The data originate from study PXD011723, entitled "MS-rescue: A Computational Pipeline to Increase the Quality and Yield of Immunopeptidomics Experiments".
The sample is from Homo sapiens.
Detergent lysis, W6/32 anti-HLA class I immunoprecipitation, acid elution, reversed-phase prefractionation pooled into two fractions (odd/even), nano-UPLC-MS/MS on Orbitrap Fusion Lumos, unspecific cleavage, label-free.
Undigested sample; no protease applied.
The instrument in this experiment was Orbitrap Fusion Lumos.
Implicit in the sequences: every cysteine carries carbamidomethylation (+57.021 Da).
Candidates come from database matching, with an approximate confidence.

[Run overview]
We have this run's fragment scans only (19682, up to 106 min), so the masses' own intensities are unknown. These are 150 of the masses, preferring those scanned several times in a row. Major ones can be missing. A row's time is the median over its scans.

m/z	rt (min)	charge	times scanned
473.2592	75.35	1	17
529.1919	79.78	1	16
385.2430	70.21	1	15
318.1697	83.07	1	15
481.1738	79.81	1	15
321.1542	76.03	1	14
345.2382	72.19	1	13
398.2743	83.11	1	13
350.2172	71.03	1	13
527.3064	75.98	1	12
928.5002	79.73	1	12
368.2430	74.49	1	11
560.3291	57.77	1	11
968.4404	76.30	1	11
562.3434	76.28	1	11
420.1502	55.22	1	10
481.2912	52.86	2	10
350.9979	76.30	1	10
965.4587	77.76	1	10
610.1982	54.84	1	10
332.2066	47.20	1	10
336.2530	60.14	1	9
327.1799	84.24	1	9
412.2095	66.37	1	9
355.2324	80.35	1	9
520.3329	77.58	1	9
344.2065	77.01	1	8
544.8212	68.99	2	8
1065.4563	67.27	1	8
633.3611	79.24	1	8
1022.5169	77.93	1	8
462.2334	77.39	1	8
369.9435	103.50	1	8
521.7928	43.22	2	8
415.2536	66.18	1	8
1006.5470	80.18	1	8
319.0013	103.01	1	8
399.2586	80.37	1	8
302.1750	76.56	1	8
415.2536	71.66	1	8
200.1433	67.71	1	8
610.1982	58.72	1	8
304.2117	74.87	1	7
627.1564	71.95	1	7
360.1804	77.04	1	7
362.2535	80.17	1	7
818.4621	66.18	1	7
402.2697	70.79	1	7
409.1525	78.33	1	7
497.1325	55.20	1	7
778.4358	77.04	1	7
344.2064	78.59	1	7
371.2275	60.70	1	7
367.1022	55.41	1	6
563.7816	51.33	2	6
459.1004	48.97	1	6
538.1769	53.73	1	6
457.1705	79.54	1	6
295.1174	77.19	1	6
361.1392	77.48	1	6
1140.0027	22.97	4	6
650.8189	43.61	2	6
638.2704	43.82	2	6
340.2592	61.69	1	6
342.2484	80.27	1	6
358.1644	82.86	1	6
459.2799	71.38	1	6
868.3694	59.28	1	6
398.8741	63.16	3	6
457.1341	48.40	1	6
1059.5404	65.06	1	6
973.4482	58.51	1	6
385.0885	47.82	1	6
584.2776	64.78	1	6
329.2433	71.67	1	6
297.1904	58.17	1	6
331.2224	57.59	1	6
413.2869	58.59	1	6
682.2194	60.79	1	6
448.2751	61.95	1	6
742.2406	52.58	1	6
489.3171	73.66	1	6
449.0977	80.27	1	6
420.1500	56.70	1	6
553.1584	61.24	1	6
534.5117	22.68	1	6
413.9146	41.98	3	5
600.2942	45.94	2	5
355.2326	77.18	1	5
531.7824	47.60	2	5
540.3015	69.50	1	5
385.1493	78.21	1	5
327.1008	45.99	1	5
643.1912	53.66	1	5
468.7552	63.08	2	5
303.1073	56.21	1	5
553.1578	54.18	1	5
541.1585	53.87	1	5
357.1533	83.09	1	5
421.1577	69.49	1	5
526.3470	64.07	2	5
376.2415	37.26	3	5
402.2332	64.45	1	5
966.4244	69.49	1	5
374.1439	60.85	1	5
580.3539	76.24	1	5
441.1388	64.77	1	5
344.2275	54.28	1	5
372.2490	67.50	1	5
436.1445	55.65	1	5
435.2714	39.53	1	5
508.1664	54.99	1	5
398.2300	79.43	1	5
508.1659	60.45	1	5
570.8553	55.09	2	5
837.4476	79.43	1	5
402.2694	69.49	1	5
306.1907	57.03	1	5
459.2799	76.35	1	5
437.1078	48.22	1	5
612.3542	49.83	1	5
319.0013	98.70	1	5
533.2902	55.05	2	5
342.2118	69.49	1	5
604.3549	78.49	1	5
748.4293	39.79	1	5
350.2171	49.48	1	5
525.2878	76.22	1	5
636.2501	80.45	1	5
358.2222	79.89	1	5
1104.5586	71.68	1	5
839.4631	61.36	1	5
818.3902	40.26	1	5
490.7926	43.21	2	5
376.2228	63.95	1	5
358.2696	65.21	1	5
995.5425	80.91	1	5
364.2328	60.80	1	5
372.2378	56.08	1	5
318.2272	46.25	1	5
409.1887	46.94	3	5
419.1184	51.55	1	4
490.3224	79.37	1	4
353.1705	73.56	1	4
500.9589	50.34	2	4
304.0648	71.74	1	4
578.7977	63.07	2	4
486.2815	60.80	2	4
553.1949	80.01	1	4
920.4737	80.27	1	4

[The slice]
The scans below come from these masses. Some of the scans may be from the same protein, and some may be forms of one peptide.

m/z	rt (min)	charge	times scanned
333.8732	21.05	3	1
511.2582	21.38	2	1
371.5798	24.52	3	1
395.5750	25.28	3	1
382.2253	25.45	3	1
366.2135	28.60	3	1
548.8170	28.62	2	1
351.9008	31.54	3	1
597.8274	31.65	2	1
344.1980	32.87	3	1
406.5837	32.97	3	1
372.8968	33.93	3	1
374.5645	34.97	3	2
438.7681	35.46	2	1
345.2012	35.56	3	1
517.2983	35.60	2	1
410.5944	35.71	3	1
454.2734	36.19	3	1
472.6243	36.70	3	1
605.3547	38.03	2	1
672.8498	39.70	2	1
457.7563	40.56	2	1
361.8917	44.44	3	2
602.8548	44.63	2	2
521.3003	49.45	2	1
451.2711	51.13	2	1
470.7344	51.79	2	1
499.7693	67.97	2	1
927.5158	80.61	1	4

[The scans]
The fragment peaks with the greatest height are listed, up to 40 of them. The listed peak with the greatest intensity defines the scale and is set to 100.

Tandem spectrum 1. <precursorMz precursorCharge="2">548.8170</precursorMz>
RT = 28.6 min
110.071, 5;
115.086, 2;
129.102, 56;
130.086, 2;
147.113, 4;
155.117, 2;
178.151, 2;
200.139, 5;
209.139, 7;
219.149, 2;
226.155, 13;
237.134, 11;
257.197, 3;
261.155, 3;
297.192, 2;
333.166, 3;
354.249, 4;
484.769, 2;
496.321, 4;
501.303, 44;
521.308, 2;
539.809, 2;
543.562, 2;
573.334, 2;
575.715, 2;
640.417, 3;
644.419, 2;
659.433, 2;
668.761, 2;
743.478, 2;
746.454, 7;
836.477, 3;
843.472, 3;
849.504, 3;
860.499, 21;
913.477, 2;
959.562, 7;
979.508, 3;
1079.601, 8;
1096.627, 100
Peak identities:
* 147.113 = y1
* 261.155 = y2
* 521.308 = y4
* 746.454 = y6
* 860.499 = y7
* 959.562 = y8
* 237.134 = b2
* 836.477 = b7
* 129.102 = y1-H2O
* 130.086 = y1-NH3
* 843.472 = y7-NH3
* 333.166 = b3-H2O
* 209.139 = a2
* 539.809 = precursor-H2O 2+
* 1096.627 = precursor
* 110.071 = H immonium
Proposed peptides:
  HVNPKFLNK: 99%

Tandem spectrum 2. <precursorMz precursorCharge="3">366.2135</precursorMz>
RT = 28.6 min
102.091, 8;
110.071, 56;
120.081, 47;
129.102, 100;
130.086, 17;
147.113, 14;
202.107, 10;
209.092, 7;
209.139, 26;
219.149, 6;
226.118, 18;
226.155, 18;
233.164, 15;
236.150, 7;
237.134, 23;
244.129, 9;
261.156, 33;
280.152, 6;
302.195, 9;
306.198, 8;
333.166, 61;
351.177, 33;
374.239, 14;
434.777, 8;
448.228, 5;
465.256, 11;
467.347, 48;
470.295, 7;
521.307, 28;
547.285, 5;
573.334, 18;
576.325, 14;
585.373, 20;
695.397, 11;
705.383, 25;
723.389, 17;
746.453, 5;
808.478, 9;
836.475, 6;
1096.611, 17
The same neutral mass as scan 1, at another charge and at about the same time. The peaks in common include that scan's b2, b7, y1, y2, y4 and y6.
Peak identities:
* 147.113 = y1
* 261.156 = y2
* 374.239 = y3
* 521.307 = y4
* 746.453 = y6
* 237.134 = b2
* 351.177 = b3
* 448.228 = b4
* 576.325 = b5
* 723.389 = b6
* 836.475 = b7
* 129.102 = y1-H2O
* 130.086 = y1-NH3
* 244.129 = y2-NH3
* 333.166 = b3-H2O
* 280.152 = b5-NH3 2+
* 705.383 = b6-H2O
* 209.139 = a2
* 695.397 = a6
* 808.478 = a7
* 226.155 = internal-PK
* 110.071 = H immonium
* 120.081 = F immonium
Proposed peptides:
  HVNPKFLNK: 99%

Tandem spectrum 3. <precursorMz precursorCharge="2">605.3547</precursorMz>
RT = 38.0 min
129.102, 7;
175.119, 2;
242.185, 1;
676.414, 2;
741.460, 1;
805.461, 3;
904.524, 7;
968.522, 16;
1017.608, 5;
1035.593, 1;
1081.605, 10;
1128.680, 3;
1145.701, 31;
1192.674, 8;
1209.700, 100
Peak identities:
* 175.119 = y1
* 676.414 = y5
* 805.461 = y6
* 968.522 = y7
* 1081.605 = y8
* 242.185 = b2
* 1035.593 = b8
* 741.460 = y6-CH4SO
* 904.524 = y7-CH4SO
* 1017.608 = y8-CH4SO
* 1209.700 = precursor
Proposed peptides:
  KLYEM[+15.9949]ILKR: 99%

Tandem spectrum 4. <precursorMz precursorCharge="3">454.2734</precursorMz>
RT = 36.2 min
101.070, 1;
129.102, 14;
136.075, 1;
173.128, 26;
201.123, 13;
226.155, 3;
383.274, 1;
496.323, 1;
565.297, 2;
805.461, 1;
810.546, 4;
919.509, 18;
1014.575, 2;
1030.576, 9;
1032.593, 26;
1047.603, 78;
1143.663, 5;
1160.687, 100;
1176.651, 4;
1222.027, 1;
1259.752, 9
Peak identities:
* 1047.603 = y8
* 1160.687 = y9
* 1259.752 = y10
* 201.123 = b2
* 129.102 = y1-H2O
* 805.461 = y6-NH3
* 1030.576 = y8-NH3
* 1143.663 = y9-NH3
* 173.128 = a2
* 101.070 = Q immonium
* 136.075 = Y immonium
Proposed peptides:
  TVLPQSIYRRK: 90%

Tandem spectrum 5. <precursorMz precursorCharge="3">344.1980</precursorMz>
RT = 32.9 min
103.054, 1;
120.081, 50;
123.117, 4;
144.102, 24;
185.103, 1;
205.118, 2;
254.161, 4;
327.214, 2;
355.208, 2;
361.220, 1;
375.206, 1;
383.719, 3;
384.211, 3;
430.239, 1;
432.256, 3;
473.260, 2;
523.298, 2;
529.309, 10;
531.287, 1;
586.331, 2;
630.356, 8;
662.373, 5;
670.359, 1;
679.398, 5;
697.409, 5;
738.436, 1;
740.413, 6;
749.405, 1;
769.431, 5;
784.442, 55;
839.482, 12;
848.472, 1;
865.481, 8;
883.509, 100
Peak identities:
* 205.118 = y2
* 361.220 = y3
* 432.256 = y4
* 529.309 = y5
* 630.356 = y6
* 883.509 = y8
* 769.431 = y7-NH3
* 254.161 = internal-PR
* 355.208 = internal-PRT
* 523.298 = internal-PRTPA
* 679.398 = internal-PRTPAR
* 120.081 = F immonium
Proposed peptides:
  FPRTPARSV: 99%

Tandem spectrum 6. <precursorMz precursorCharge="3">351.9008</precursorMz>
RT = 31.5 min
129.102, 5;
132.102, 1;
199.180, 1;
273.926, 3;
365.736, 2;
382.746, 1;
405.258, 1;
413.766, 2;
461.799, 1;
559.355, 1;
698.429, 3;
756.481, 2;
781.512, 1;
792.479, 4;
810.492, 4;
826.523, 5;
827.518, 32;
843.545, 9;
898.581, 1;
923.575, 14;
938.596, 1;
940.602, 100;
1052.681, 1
Peak identities:
* 132.102 = y1
* 559.355 = y5
* 843.545 = y7
* 940.602 = y8
* 461.799 = b8 2+
* 698.429 = y6-NH3
* 826.523 = y7-NH3
* 413.766 = y7-NH3 2+
* 923.575 = y8-NH3
Proposed peptides:
  IPKRIRSAL: 99%

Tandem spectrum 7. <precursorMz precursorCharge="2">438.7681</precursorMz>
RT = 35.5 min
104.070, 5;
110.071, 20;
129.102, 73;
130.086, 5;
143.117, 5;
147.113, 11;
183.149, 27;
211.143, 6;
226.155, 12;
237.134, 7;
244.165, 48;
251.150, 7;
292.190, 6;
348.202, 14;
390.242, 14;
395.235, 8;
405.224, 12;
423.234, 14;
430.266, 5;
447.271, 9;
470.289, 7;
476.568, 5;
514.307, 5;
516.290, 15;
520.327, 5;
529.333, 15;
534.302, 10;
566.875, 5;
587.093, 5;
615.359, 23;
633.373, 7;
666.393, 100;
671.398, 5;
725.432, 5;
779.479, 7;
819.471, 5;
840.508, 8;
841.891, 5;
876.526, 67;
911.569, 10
Peak identities:
* 147.113 = y1
* 244.165 = y2
* 430.266 = y4
* 529.333 = y5
* 666.393 = y6
* 779.479 = y7
* 390.242 = y7 2+
* 211.143 = b2
* 348.202 = b3
* 447.271 = b4
* 534.302 = b5
* 633.373 = b6
* 129.102 = y1-H2O
* 130.086 = y1-NH3
* 226.155 = y2-H2O
* 516.290 = b5-H2O
* 615.359 = b6-H2O
* 183.149 = a2
* 876.526 = precursor
* 237.134 = internal-HV
* 251.150 = internal-LH
* 423.234 = internal-HVSV
* 110.071 = H immonium
Proposed peptides:
  PLHVSVPK: 99%

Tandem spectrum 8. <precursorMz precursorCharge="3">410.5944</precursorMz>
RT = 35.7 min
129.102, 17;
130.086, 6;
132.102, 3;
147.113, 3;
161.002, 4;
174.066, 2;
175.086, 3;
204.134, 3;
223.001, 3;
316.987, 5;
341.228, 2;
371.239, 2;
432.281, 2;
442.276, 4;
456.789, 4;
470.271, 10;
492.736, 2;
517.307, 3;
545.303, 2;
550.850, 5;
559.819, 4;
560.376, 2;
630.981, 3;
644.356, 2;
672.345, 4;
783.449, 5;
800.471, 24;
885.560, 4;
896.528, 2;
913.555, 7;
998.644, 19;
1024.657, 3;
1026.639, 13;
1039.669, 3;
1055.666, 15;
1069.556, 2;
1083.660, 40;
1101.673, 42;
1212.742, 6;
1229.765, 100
Peak identities:
* 147.113 = y1
* 204.134 = y2
* 545.303 = b5
* 800.471 = b7
* 913.555 = b8
* 1026.639 = b9
* 1083.660 = b10
* 129.102 = y1-H2O
* 130.086 = y1-NH3
* 1024.657 = y9-NH3
* 783.449 = b7-NH3
* 896.528 = b8-NH3
* 517.307 = a5
* 885.560 = a8
* 998.644 = a9
* 1055.666 = a10
* 1229.765 = precursor
Proposed peptides:
  STRSIVRIIGK: 99%

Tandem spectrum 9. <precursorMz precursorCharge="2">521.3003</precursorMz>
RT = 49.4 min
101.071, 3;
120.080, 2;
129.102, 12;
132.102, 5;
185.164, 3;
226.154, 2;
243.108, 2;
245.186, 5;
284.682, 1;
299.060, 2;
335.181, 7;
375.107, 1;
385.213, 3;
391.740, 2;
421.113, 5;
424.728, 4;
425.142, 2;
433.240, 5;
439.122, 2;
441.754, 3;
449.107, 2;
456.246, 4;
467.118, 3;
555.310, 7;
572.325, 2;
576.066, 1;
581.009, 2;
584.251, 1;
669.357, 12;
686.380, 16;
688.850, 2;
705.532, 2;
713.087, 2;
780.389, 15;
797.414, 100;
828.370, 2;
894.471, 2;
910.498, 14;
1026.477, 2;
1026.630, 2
Peak identities:
* 132.102 = y1
* 245.186 = y2
* 226.154 = b2
* 456.246 = b4
* 555.310 = b5
* 669.357 = b6
* 335.181 = b6 2+
* 797.414 = b7
* 910.498 = b8
* 780.389 = b7-NH3
* 243.108 = internal-NQ
* 101.071 = Q immonium
Proposed peptides:
  KPTEVNQIL: 99%

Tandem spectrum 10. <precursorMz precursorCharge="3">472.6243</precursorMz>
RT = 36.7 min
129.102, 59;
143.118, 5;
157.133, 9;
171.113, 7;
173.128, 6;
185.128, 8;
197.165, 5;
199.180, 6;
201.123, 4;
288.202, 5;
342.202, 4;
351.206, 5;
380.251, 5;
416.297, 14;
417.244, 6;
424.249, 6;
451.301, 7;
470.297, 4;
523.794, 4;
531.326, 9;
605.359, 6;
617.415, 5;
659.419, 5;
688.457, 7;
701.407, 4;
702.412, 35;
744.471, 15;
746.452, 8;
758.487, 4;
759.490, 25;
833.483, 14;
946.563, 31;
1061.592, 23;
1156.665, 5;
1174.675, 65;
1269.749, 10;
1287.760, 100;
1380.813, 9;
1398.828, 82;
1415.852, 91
Peak identities:
* 416.297 = y3
* 531.326 = y4
* 659.419 = y5
* 746.452 = y6
* 833.483 = y7
* 417.244 = y7 2+
* 946.563 = y8
* 1061.592 = y9
* 1174.675 = y10
* 1287.760 = y11
* 470.297 = b4
* 1269.749 = b11
* 129.102 = y1-H2O
* 1156.665 = y10-H2O
* 1415.852 = precursor
* 173.128 = internal-LS-CO
* 201.123 = internal-LS
* 342.202 = internal-LID
Proposed peptides:
  KLIDLSSKDIRK: 99%

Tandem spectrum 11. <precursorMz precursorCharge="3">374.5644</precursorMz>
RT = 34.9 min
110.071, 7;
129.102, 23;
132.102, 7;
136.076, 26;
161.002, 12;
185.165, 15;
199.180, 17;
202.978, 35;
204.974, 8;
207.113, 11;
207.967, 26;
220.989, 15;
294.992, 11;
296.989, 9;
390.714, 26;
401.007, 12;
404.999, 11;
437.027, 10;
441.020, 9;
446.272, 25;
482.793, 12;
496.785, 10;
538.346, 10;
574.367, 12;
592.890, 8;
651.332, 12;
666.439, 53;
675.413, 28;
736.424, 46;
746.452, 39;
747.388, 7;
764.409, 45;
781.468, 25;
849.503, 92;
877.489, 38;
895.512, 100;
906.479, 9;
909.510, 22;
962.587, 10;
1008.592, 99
Peak identities:
* 132.102 = y1
* 538.346 = y4
* 666.439 = y5
* 781.468 = y6
* 895.512 = y7
* 1008.592 = y8
* 877.489 = b7
* 199.180 = a2
* 849.503 = a7
* 110.071 = H immonium
Proposed peptides:
  ILNDKRHIL: 99%

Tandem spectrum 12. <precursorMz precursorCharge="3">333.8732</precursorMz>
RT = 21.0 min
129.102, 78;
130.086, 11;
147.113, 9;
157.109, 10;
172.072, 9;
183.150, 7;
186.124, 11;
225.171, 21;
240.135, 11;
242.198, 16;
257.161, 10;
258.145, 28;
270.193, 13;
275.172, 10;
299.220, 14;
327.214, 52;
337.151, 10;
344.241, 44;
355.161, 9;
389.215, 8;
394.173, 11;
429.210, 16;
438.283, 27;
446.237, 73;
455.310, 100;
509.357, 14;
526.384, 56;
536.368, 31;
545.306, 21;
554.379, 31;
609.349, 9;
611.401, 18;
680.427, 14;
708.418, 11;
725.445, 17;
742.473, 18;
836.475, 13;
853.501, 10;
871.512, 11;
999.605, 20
Peak identities:
* 147.113 = y1
* 275.172 = y2
* 389.215 = y3
* 446.237 = y4
* 545.306 = y5
* 270.193 = b2
* 327.214 = b3
* 455.310 = b4
* 554.379 = b5
* 611.401 = b6
* 725.445 = b7
* 853.501 = b8
* 129.102 = y1-H2O
* 130.086 = y1-NH3
* 257.161 = y2-H2O
* 258.145 = y2-NH3
* 429.210 = y4-NH3
* 438.283 = b4-NH3
* 536.368 = b5-H2O
* 708.418 = b7-NH3
* 836.475 = b8-NH3
* 242.198 = a2
* 299.220 = a3
* 526.384 = a5
* 999.605 = precursor
* 172.072 = internal-GN
* 186.124 = internal-GK
Proposed peptides:
  RIGKVGNQK: 99%

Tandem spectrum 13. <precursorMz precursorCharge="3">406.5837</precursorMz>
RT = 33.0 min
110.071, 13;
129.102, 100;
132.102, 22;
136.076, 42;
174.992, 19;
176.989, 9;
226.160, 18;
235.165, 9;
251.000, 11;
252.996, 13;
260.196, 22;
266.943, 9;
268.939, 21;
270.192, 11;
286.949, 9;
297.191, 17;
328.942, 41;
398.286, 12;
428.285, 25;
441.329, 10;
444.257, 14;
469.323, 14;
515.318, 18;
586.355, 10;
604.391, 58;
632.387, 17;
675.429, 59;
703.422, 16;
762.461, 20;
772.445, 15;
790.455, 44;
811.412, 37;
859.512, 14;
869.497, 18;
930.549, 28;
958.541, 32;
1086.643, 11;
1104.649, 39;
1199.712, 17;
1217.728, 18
Peak identities:
* 132.102 = y1
* 260.196 = y2
* 428.285 = y4
* 515.318 = y5
* 586.355 = y6
* 270.192 = b2
* 398.286 = b3
* 469.323 = b4
* 235.165 = b4 2+
* 632.387 = b5
* 703.422 = b6
* 790.455 = b7
* 444.257 = b8 2+
* 958.541 = b9
* 1086.643 = b10
* 226.160 = b4-H2O 2+
* 772.445 = b7-H2O
* 869.497 = b8-H2O
* 441.329 = a4
* 604.391 = a5
* 675.429 = a6
* 762.461 = a7
* 930.549 = a9
* 1217.728 = precursor
* 297.191 = internal-PAK
* 136.076 = Y immonium
Proposed peptides:
  RLKAYASPAKL: 99%

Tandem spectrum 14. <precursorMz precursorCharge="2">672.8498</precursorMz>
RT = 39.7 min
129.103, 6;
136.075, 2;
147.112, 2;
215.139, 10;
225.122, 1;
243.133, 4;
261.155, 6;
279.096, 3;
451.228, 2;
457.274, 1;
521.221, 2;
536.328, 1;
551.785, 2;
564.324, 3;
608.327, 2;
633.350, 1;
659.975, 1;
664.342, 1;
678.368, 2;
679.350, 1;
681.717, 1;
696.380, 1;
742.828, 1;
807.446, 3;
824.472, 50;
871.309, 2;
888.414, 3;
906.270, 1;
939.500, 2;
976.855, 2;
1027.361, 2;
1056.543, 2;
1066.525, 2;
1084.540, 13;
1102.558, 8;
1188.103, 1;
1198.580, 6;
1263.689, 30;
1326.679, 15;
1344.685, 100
Peak identities:
* 147.112 = y1
* 261.155 = y2
* 457.274 = y4
* 824.472 = y7
* 939.500 = y8
* 1102.558 = y9
* 551.785 = y9 2+
* 608.327 = y10 2+
* 243.133 = b2
* 521.221 = b4
* 888.414 = b7
* 1084.540 = b9
* 1198.580 = b10
* 129.103 = y1-H2O
* 807.446 = y7-NH3
* 225.122 = b2-H2O
* 1066.525 = b9-H2O
* 215.139 = a2
* 1056.543 = a9
* 664.342 = precursor-NH3 2+
* 1344.685 = precursor
* 279.096 = internal-YD
* 564.324 = internal-PRNPV
* 678.368 = internal-PRNPVN
* 136.075 = Y immonium
Proposed peptides:
  EIYDPRNPVNK: 99%

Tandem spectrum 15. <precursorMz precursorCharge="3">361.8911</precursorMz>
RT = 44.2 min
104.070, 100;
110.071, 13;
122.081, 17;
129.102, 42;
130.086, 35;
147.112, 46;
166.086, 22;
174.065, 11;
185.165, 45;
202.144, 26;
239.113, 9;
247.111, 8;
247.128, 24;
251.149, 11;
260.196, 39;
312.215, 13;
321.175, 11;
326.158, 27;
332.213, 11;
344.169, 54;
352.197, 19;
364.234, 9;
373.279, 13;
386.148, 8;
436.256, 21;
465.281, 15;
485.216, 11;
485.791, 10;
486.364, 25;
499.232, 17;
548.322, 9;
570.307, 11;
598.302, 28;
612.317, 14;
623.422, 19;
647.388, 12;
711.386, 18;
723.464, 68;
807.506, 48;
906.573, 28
Peak identities:
* 147.112 = y1
* 260.196 = y2
* 373.279 = y3
* 486.364 = y4
* 623.422 = y5
* 312.215 = y5 2+
* 436.256 = y7 2+
* 485.791 = y8 2+
* 598.302 = b5
* 711.386 = b6
* 129.102 = y1-H2O
* 130.086 = y1-NH3
* 807.506 = y7-CH4SO
* 906.573 = y8-CH4SO
* 647.388 = b6-CH4SO
* 185.165 = a2
* 570.307 = a5
* 352.197 = internal-THL
* 364.234 = internal-HLI
* 386.148 = internal-M[+15.9949]TH
* 465.281 = internal-THLI
* 485.216 = internal-VM[+15.9949]TH
* 499.232 = internal-M[+15.9949]THL
* 110.071 = H immonium
Proposed peptides:
  LVM[+15.9949]THLILK: 99%

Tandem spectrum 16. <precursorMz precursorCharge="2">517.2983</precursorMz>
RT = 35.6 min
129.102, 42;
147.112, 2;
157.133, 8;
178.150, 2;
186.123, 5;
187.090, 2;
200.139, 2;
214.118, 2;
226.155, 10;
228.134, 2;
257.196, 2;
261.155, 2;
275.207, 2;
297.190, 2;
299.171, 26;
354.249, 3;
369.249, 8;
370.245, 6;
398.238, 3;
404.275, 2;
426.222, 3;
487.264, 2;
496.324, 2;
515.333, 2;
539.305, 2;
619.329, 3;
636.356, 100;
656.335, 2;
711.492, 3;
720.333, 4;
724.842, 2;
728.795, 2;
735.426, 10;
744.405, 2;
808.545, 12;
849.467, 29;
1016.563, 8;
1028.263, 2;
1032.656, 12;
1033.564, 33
Peak identities:
* 426.222 = y3
* 539.305 = y4
* 636.356 = y5
* 735.426 = y6
* 849.467 = y7
* 299.171 = b3
* 398.238 = b4
* 619.329 = y5-NH3
* 157.133 = a2
* 370.245 = a4
* 186.123 = internal-NV-CO
* 200.139 = internal-LN-CO
* 214.118 = internal-NV
* 228.134 = internal-LN
Proposed peptides:
  ALNVPLHNR: 99%

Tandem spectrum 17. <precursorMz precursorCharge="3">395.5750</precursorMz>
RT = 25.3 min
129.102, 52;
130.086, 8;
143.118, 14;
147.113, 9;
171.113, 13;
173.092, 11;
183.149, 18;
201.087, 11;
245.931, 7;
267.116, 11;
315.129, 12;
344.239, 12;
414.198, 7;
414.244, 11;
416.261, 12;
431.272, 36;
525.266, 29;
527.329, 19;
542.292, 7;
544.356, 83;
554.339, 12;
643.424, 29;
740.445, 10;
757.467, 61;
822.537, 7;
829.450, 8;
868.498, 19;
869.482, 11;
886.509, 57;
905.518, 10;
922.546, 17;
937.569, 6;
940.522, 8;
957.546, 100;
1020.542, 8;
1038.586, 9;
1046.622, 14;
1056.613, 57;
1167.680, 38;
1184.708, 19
Peak identities:
* 147.113 = y1
* 431.272 = y3
* 544.356 = y4
* 643.424 = y5
* 757.467 = y6
* 886.509 = y7
* 957.546 = y8
* 1056.613 = y9
* 542.292 = b5
* 129.102 = y1-H2O
* 130.086 = y1-NH3
* 414.244 = y3-NH3
* 527.329 = y4-NH3
* 740.445 = y6-NH3
* 868.498 = y7-H2O
* 869.482 = y7-NH3
* 940.522 = y8-NH3
* 525.266 = b5-NH3
* 1184.708 = precursor
* 143.118 = internal-VA-CO
* 171.113 = internal-VA
* 173.092 = internal-AE-CO
* 201.087 = internal-AE
* 315.129 = internal-AEN
* 414.198 = internal-VAEN
Proposed peptides:
  KVAENVIRQK: 99%

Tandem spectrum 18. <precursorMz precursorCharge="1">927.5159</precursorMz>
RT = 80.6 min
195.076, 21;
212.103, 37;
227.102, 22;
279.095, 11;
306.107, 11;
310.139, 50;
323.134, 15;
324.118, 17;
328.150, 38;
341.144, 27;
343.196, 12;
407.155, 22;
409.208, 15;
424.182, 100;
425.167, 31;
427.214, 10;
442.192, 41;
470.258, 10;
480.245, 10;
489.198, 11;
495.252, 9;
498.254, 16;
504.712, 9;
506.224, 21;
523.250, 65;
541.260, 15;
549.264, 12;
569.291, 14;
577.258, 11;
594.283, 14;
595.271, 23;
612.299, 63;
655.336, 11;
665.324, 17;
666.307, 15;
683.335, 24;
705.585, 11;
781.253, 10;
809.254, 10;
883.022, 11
Peak identities:
* 212.103 = b2
* 341.144 = b3
* 442.192 = b4
* 541.260 = b5
* 612.299 = b6
* 683.335 = b7
* 424.182 = b4-H2O
* 425.167 = b4-NH3
* 523.250 = b5-H2O
* 594.283 = b6-H2O
* 595.271 = b6-NH3
* 665.324 = b7-H2O
* 666.307 = b7-NH3
* 655.336 = a7
* 227.102 = internal-PE
* 310.139 = internal-PET-H2O
* 328.150 = internal-PET
* 343.196 = internal-TVAA
* 498.254 = internal-PETVA
* 569.291 = internal-PETVAA
Proposed peptides:
  NPETVAALL: 99%

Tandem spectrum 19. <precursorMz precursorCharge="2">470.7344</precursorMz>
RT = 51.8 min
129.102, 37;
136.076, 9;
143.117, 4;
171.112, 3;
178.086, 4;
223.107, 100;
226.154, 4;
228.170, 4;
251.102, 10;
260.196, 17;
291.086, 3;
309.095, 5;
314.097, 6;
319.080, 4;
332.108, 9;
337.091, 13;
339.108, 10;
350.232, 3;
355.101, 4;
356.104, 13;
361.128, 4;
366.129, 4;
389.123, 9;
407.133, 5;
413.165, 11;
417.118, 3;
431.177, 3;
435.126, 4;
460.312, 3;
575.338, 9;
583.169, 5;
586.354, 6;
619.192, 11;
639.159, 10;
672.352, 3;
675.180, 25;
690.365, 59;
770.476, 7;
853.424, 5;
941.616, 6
Peak identities:
* 260.196 = y2
* 460.312 = y4
* 575.338 = y5
* 690.365 = y6
* 853.424 = y7
* 251.102 = b2
* 366.129 = b3
* 672.352 = y6-H2O
* 223.107 = a2
* 228.170 = internal-VK
* 314.097 = internal-DDT-H2O
* 332.108 = internal-DDT
* 431.177 = internal-DDTV
* 136.076 = Y immonium
Proposed peptides:
  SYDDTVKL: 95%

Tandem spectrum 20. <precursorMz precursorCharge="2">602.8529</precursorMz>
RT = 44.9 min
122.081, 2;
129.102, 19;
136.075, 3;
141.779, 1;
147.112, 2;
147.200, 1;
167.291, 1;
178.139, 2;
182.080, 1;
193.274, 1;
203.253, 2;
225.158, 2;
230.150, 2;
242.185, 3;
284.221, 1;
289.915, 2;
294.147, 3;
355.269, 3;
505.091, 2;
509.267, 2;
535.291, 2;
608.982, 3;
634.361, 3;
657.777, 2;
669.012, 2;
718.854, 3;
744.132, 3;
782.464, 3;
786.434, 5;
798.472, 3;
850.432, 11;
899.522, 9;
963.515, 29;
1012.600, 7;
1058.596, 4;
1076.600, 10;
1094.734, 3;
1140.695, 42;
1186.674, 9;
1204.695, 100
Peak identities:
* 147.112 = y1
* 294.147 = y2
* 535.291 = y4
* 634.361 = y5
* 850.432 = y7
* 963.515 = y8
* 1076.600 = y9
* 242.185 = b2
* 355.269 = b3
* 798.472 = b7
* 1058.596 = b9
* 129.102 = y1-H2O
* 230.150 = y2-CH4SO
* 786.434 = y7-CH4SO
* 899.522 = y8-CH4SO
* 1012.600 = y9-CH4SO
* 225.158 = b2-NH3
* 1204.695 = precursor
Proposed peptides:
  KLLTDVQLM[+15.9949]K: 99%

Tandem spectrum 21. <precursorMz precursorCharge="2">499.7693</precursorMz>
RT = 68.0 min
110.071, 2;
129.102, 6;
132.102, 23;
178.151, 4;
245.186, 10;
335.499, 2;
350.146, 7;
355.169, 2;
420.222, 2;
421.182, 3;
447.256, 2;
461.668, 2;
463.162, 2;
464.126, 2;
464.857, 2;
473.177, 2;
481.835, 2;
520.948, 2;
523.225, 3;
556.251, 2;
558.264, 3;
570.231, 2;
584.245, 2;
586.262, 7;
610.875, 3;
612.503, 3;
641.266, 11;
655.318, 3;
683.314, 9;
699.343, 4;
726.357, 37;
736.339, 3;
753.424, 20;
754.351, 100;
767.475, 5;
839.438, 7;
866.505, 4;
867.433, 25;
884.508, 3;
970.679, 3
Peak identities:
* 132.102 = y1
* 245.186 = y2
* 421.182 = b4
* 584.245 = b5
* 641.266 = b6
* 754.351 = b7
* 867.433 = b8
* 736.339 = b7-H2O
* 556.251 = a5
* 726.357 = a7
* 839.438 = a8
* 350.146 = internal-PHD
* 447.256 = internal-YGLI
* 473.177 = internal-HDYG
* 570.231 = internal-PHDYG
* 683.314 = internal-PHDYGL
* 110.071 = H immonium
Proposed peptides:
  APHDYGLIL: 95%

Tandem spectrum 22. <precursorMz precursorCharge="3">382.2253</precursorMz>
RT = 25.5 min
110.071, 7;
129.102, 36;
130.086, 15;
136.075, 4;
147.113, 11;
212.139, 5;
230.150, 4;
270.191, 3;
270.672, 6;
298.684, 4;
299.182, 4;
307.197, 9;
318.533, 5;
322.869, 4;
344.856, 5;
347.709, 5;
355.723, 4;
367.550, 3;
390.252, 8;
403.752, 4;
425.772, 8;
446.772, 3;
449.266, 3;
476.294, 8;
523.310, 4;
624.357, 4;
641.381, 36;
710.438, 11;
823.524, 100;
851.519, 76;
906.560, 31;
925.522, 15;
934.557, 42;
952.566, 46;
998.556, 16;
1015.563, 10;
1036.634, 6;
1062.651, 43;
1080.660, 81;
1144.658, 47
Peak identities:
* 147.113 = y1
* 270.191 = b2
* 270.672 = b4 2+
* 641.381 = b5
* 851.519 = b7
* 998.556 = b8
* 129.102 = y1-H2O
* 130.086 = y1-NH3
* 230.150 = y2-CH4SO
* 523.310 = b4-NH3
* 624.357 = b5-NH3
* 934.557 = b8-CH4SO
* 823.524 = a7
* 1144.658 = precursor
Proposed peptides:
  RLNRTPLM[+15.9949]K: 99%

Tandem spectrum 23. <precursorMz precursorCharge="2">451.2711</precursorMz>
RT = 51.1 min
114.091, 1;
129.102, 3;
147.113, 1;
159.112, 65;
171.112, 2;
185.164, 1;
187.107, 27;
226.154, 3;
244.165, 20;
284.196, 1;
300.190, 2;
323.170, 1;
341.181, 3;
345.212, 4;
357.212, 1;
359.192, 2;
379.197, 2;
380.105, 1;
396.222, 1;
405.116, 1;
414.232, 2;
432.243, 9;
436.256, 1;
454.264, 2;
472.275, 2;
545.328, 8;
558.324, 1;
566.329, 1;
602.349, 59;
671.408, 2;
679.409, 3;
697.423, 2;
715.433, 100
Peak identities:
* 147.113 = y1
* 244.165 = y2
* 345.212 = y3
* 432.243 = y4
* 545.328 = y5
* 602.349 = y6
* 715.433 = y7
* 187.107 = b2
* 300.190 = b3
* 357.212 = b4
* 129.102 = y1-H2O
* 226.154 = y2-H2O
* 414.232 = y4-H2O
* 697.423 = y7-H2O
* 159.112 = a2
* 171.112 = internal-LG
* 284.196 = internal-LGI
* 359.192 = internal-GIST
Proposed peptides:
  SVLGISTPK: 99%

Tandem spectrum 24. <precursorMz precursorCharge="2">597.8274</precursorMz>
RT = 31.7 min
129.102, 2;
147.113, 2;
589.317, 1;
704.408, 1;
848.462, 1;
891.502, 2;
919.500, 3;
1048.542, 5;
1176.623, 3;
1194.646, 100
Peak identities:
* 147.113 = y1
* 704.408 = b6
* 848.462 = b8
* 919.500 = b9
* 1048.542 = b10
* 129.102 = y1-H2O
* 891.502 = a9
* 589.317 = precursor-NH3 2+
* 1194.646 = precursor
Proposed peptides:
  RVFTTVGSAEK: 90%

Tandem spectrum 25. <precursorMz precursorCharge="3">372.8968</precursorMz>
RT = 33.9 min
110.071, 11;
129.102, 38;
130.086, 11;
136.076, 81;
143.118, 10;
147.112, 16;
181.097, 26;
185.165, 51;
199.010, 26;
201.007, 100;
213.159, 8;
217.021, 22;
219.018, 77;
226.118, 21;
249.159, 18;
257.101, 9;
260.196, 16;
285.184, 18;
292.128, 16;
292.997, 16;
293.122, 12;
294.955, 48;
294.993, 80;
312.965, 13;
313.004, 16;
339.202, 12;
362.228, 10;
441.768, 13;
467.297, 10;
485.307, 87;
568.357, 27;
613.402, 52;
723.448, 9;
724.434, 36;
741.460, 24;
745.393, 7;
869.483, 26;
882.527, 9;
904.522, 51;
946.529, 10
Peak identities:
* 147.112 = y1
* 260.196 = y2
* 485.307 = y4
* 613.402 = y5
* 741.460 = y6
* 904.522 = y7
* 213.159 = b2
* 129.102 = y1-H2O
* 130.086 = y1-NH3
* 467.297 = y4-H2O
* 724.434 = y6-NH3
* 185.165 = a2
* 339.202 = internal-PQL
* 136.076 = Y immonium
Proposed peptides:
  VIYQKPQLK: 99%

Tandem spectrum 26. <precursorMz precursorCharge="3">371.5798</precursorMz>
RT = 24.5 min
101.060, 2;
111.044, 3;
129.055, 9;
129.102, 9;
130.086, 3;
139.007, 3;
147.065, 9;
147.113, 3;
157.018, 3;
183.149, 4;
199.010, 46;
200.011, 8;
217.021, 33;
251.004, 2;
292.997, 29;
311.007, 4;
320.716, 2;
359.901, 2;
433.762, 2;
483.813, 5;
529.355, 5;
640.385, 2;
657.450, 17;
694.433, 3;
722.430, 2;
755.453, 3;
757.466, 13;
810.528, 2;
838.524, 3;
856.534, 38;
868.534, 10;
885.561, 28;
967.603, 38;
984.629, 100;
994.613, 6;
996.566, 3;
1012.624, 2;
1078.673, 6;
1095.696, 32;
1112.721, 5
Peak identities:
* 147.113 = y1
* 657.450 = y5
* 885.561 = y7
* 984.629 = y8
* 483.813 = b8 2+
* 129.102 = y1-H2O
* 130.086 = y1-NH3
* 320.716 = y5-NH3 2+
* 755.453 = y6-NH3
* 868.534 = y7-NH3
* 967.603 = y8-NH3
* 1112.721 = precursor
Proposed peptides:
  KVLDRRVVK: 98%

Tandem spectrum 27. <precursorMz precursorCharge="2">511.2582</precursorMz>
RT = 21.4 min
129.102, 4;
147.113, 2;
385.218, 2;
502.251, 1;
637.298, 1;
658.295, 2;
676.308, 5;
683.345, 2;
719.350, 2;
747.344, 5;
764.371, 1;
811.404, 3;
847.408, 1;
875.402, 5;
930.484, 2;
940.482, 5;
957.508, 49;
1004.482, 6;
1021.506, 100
Peak identities:
* 147.113 = y1
* 637.298 = y6
* 385.218 = b3
* 676.308 = b6
* 747.344 = b7
* 875.402 = b8
* 129.102 = y1-H2O
* 658.295 = b6-H2O
* 683.345 = b7-CH4SO
* 811.404 = b8-CH4SO
* 719.350 = a7
* 847.408 = a8
* 502.251 = precursor-H2O 2+
* 1021.506 = precursor
Proposed peptides:
  RLDGSM[+15.9949]AQK: 90%

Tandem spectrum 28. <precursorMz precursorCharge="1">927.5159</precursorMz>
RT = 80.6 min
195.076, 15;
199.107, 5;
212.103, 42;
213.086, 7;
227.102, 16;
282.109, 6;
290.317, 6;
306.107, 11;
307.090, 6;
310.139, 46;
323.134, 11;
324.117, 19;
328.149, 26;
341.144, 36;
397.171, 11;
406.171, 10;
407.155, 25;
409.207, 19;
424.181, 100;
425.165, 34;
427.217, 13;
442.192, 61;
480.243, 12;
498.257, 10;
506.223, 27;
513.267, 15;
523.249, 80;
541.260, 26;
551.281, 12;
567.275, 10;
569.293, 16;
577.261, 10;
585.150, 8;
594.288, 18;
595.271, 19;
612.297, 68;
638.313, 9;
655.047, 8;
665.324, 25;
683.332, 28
The same precursor as scan 18 and at about the same time. Shared peaks include that scan's b2, b3, b4, b5, b6 and b7.
Peak identities:
* 212.103 = b2
* 341.144 = b3
* 442.192 = b4
* 541.260 = b5
* 612.297 = b6
* 683.332 = b7
* 424.181 = b4-H2O
* 425.165 = b4-NH3
* 523.249 = b5-H2O
* 594.288 = b6-H2O
* 595.271 = b6-NH3
* 665.324 = b7-H2O
* 513.267 = a5
* 199.107 = internal-PE-CO
* 227.102 = internal-PE
* 310.139 = internal-PET-H2O
* 328.149 = internal-PET
* 427.217 = internal-PETV
* 498.257 = internal-PETVA
* 569.293 = internal-PETVAA
Proposed peptides:
  NPETVAALL: 99%

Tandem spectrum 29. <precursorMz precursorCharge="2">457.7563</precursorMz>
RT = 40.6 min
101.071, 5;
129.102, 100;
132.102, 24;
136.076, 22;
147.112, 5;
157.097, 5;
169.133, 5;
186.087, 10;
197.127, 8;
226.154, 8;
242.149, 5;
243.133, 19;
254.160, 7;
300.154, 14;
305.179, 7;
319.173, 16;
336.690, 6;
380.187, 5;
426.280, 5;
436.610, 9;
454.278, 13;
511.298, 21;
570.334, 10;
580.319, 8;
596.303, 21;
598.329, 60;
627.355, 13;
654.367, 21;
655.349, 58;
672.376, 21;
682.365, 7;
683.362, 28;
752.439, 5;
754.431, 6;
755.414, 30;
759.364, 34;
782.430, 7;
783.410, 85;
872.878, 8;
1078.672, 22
Peak identities:
* 132.102 = y1
* 254.160 = b2
* 454.278 = b4
* 511.298 = b5
* 598.329 = b6
* 655.349 = b7
* 783.410 = b8
* 242.149 = y2-H2O
* 243.133 = y2-NH3
* 300.154 = y3-NH3
* 580.319 = b6-H2O
* 319.173 = b7-H2O 2+
* 426.280 = a4
* 570.334 = a6
* 627.355 = a7
* 755.414 = a8
* 186.087 = internal-GQ
* 101.071 = Q immonium
Proposed peptides:
  RPSLGSGQL: 99%

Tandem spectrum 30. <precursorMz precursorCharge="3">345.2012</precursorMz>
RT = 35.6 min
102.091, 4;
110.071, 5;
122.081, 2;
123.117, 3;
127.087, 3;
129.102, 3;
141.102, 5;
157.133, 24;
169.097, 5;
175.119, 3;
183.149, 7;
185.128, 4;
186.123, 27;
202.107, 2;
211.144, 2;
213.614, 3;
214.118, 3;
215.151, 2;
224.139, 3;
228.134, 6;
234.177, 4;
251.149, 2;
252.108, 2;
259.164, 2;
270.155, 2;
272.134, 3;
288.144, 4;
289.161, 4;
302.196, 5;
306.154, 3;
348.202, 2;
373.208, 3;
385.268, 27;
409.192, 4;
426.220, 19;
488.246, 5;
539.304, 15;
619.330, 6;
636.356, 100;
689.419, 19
The same neutral mass as scan 16, at another charge and at about the same time. Recurring here: scan 16's y3, y4 and y5.
Peak identities:
* 175.119 = y1
* 289.161 = y2
* 426.220 = y3
* 213.614 = y3 2+
* 539.304 = y4
* 270.155 = y4 2+
* 636.356 = y5
* 185.128 = b2
* 272.134 = y2-NH3
* 409.192 = y3-NH3
* 619.330 = y5-NH3
* 157.133 = a2
* 183.149 = internal-PL-CO
* 186.123 = internal-NV-CO
* 211.144 = internal-PL
* 214.118 = internal-NV
* 228.134 = internal-LN
* 251.149 = internal-LH
* 252.108 = internal-HN
* 348.202 = internal-PLH
* 110.071 = H immonium
Proposed peptides:
  ALNVPLHNR: 99%

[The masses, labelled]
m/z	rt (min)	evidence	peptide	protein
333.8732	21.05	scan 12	RIGKVGNQK	PSMD7
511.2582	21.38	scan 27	RLDGSM[+15.9949]AQK	HLTF
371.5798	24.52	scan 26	KVLDRRVVK	CBX1 (or a close relative)
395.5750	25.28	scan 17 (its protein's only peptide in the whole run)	KVAENVIRQK	RBM43 (rests on one peptide)
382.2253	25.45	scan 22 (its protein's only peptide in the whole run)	RLNRTPLM[+15.9949]K	ANKRD18A (or a close relative) (rests on one peptide)
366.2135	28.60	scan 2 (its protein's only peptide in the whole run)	HVNPKFLNK	PCF11 (rests on one peptide)
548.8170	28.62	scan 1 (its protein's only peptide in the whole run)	HVNPKFLNK	PCF11 (rests on one peptide)
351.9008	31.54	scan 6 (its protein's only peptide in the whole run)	IPKRIRSAL	RINT1 (rests on one peptide)
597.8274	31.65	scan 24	RVFTTVGSAEK	FASN
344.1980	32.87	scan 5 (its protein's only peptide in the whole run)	FPRTPARSV	CISD3 (rests on one peptide)
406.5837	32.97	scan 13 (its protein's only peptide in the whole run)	RLKAYASPAKL	GATD1 (rests on one peptide)
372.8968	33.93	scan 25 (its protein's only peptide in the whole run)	VIYQKPQLK	SPIDR (rests on one peptide)
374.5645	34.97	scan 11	ILNDKRHIL	WDR48
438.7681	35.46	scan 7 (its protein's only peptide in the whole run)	PLHVSVPK	WDR17 (rests on one peptide)
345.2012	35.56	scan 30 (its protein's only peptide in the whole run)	ALNVPLHNR	PPP1R21 (rests on one peptide)
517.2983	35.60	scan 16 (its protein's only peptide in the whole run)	ALNVPLHNR	PPP1R21 (rests on one peptide)
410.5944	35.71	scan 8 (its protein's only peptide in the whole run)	STRSIVRIIGK	MTFR2 (rests on one peptide)
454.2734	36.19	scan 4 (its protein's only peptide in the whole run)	TVLPQSIYRRK	CCDC152 (rests on one peptide)
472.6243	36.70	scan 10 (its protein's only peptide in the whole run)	KLIDLSSKDIRK	CWF19L2 (rests on one peptide)
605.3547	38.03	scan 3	KLYEM[+15.9949]ILKR	ARL4C
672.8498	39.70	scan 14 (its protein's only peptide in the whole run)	EIYDPRNPVNK	CWC27 (rests on one peptide)
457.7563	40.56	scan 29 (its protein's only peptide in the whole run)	RPSLGSGQL	CD1C (rests on one peptide)
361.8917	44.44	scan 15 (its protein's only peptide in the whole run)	LVM[+15.9949]THLILK	NCAPD2 (rests on one peptide)
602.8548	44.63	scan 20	KLLTDVQLM[+15.9949]K	HSF1
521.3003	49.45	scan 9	KPTEVNQIL	EPHX2
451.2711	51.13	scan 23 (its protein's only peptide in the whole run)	SVLGISTPK	FAM177A1 (rests on one peptide)
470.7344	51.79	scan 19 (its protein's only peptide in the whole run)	SYDDTVKL	CIAO1 (rests on one peptide)
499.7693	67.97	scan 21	APHDYGLIL	SEC13
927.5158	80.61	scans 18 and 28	NPETVAALL	CDC25C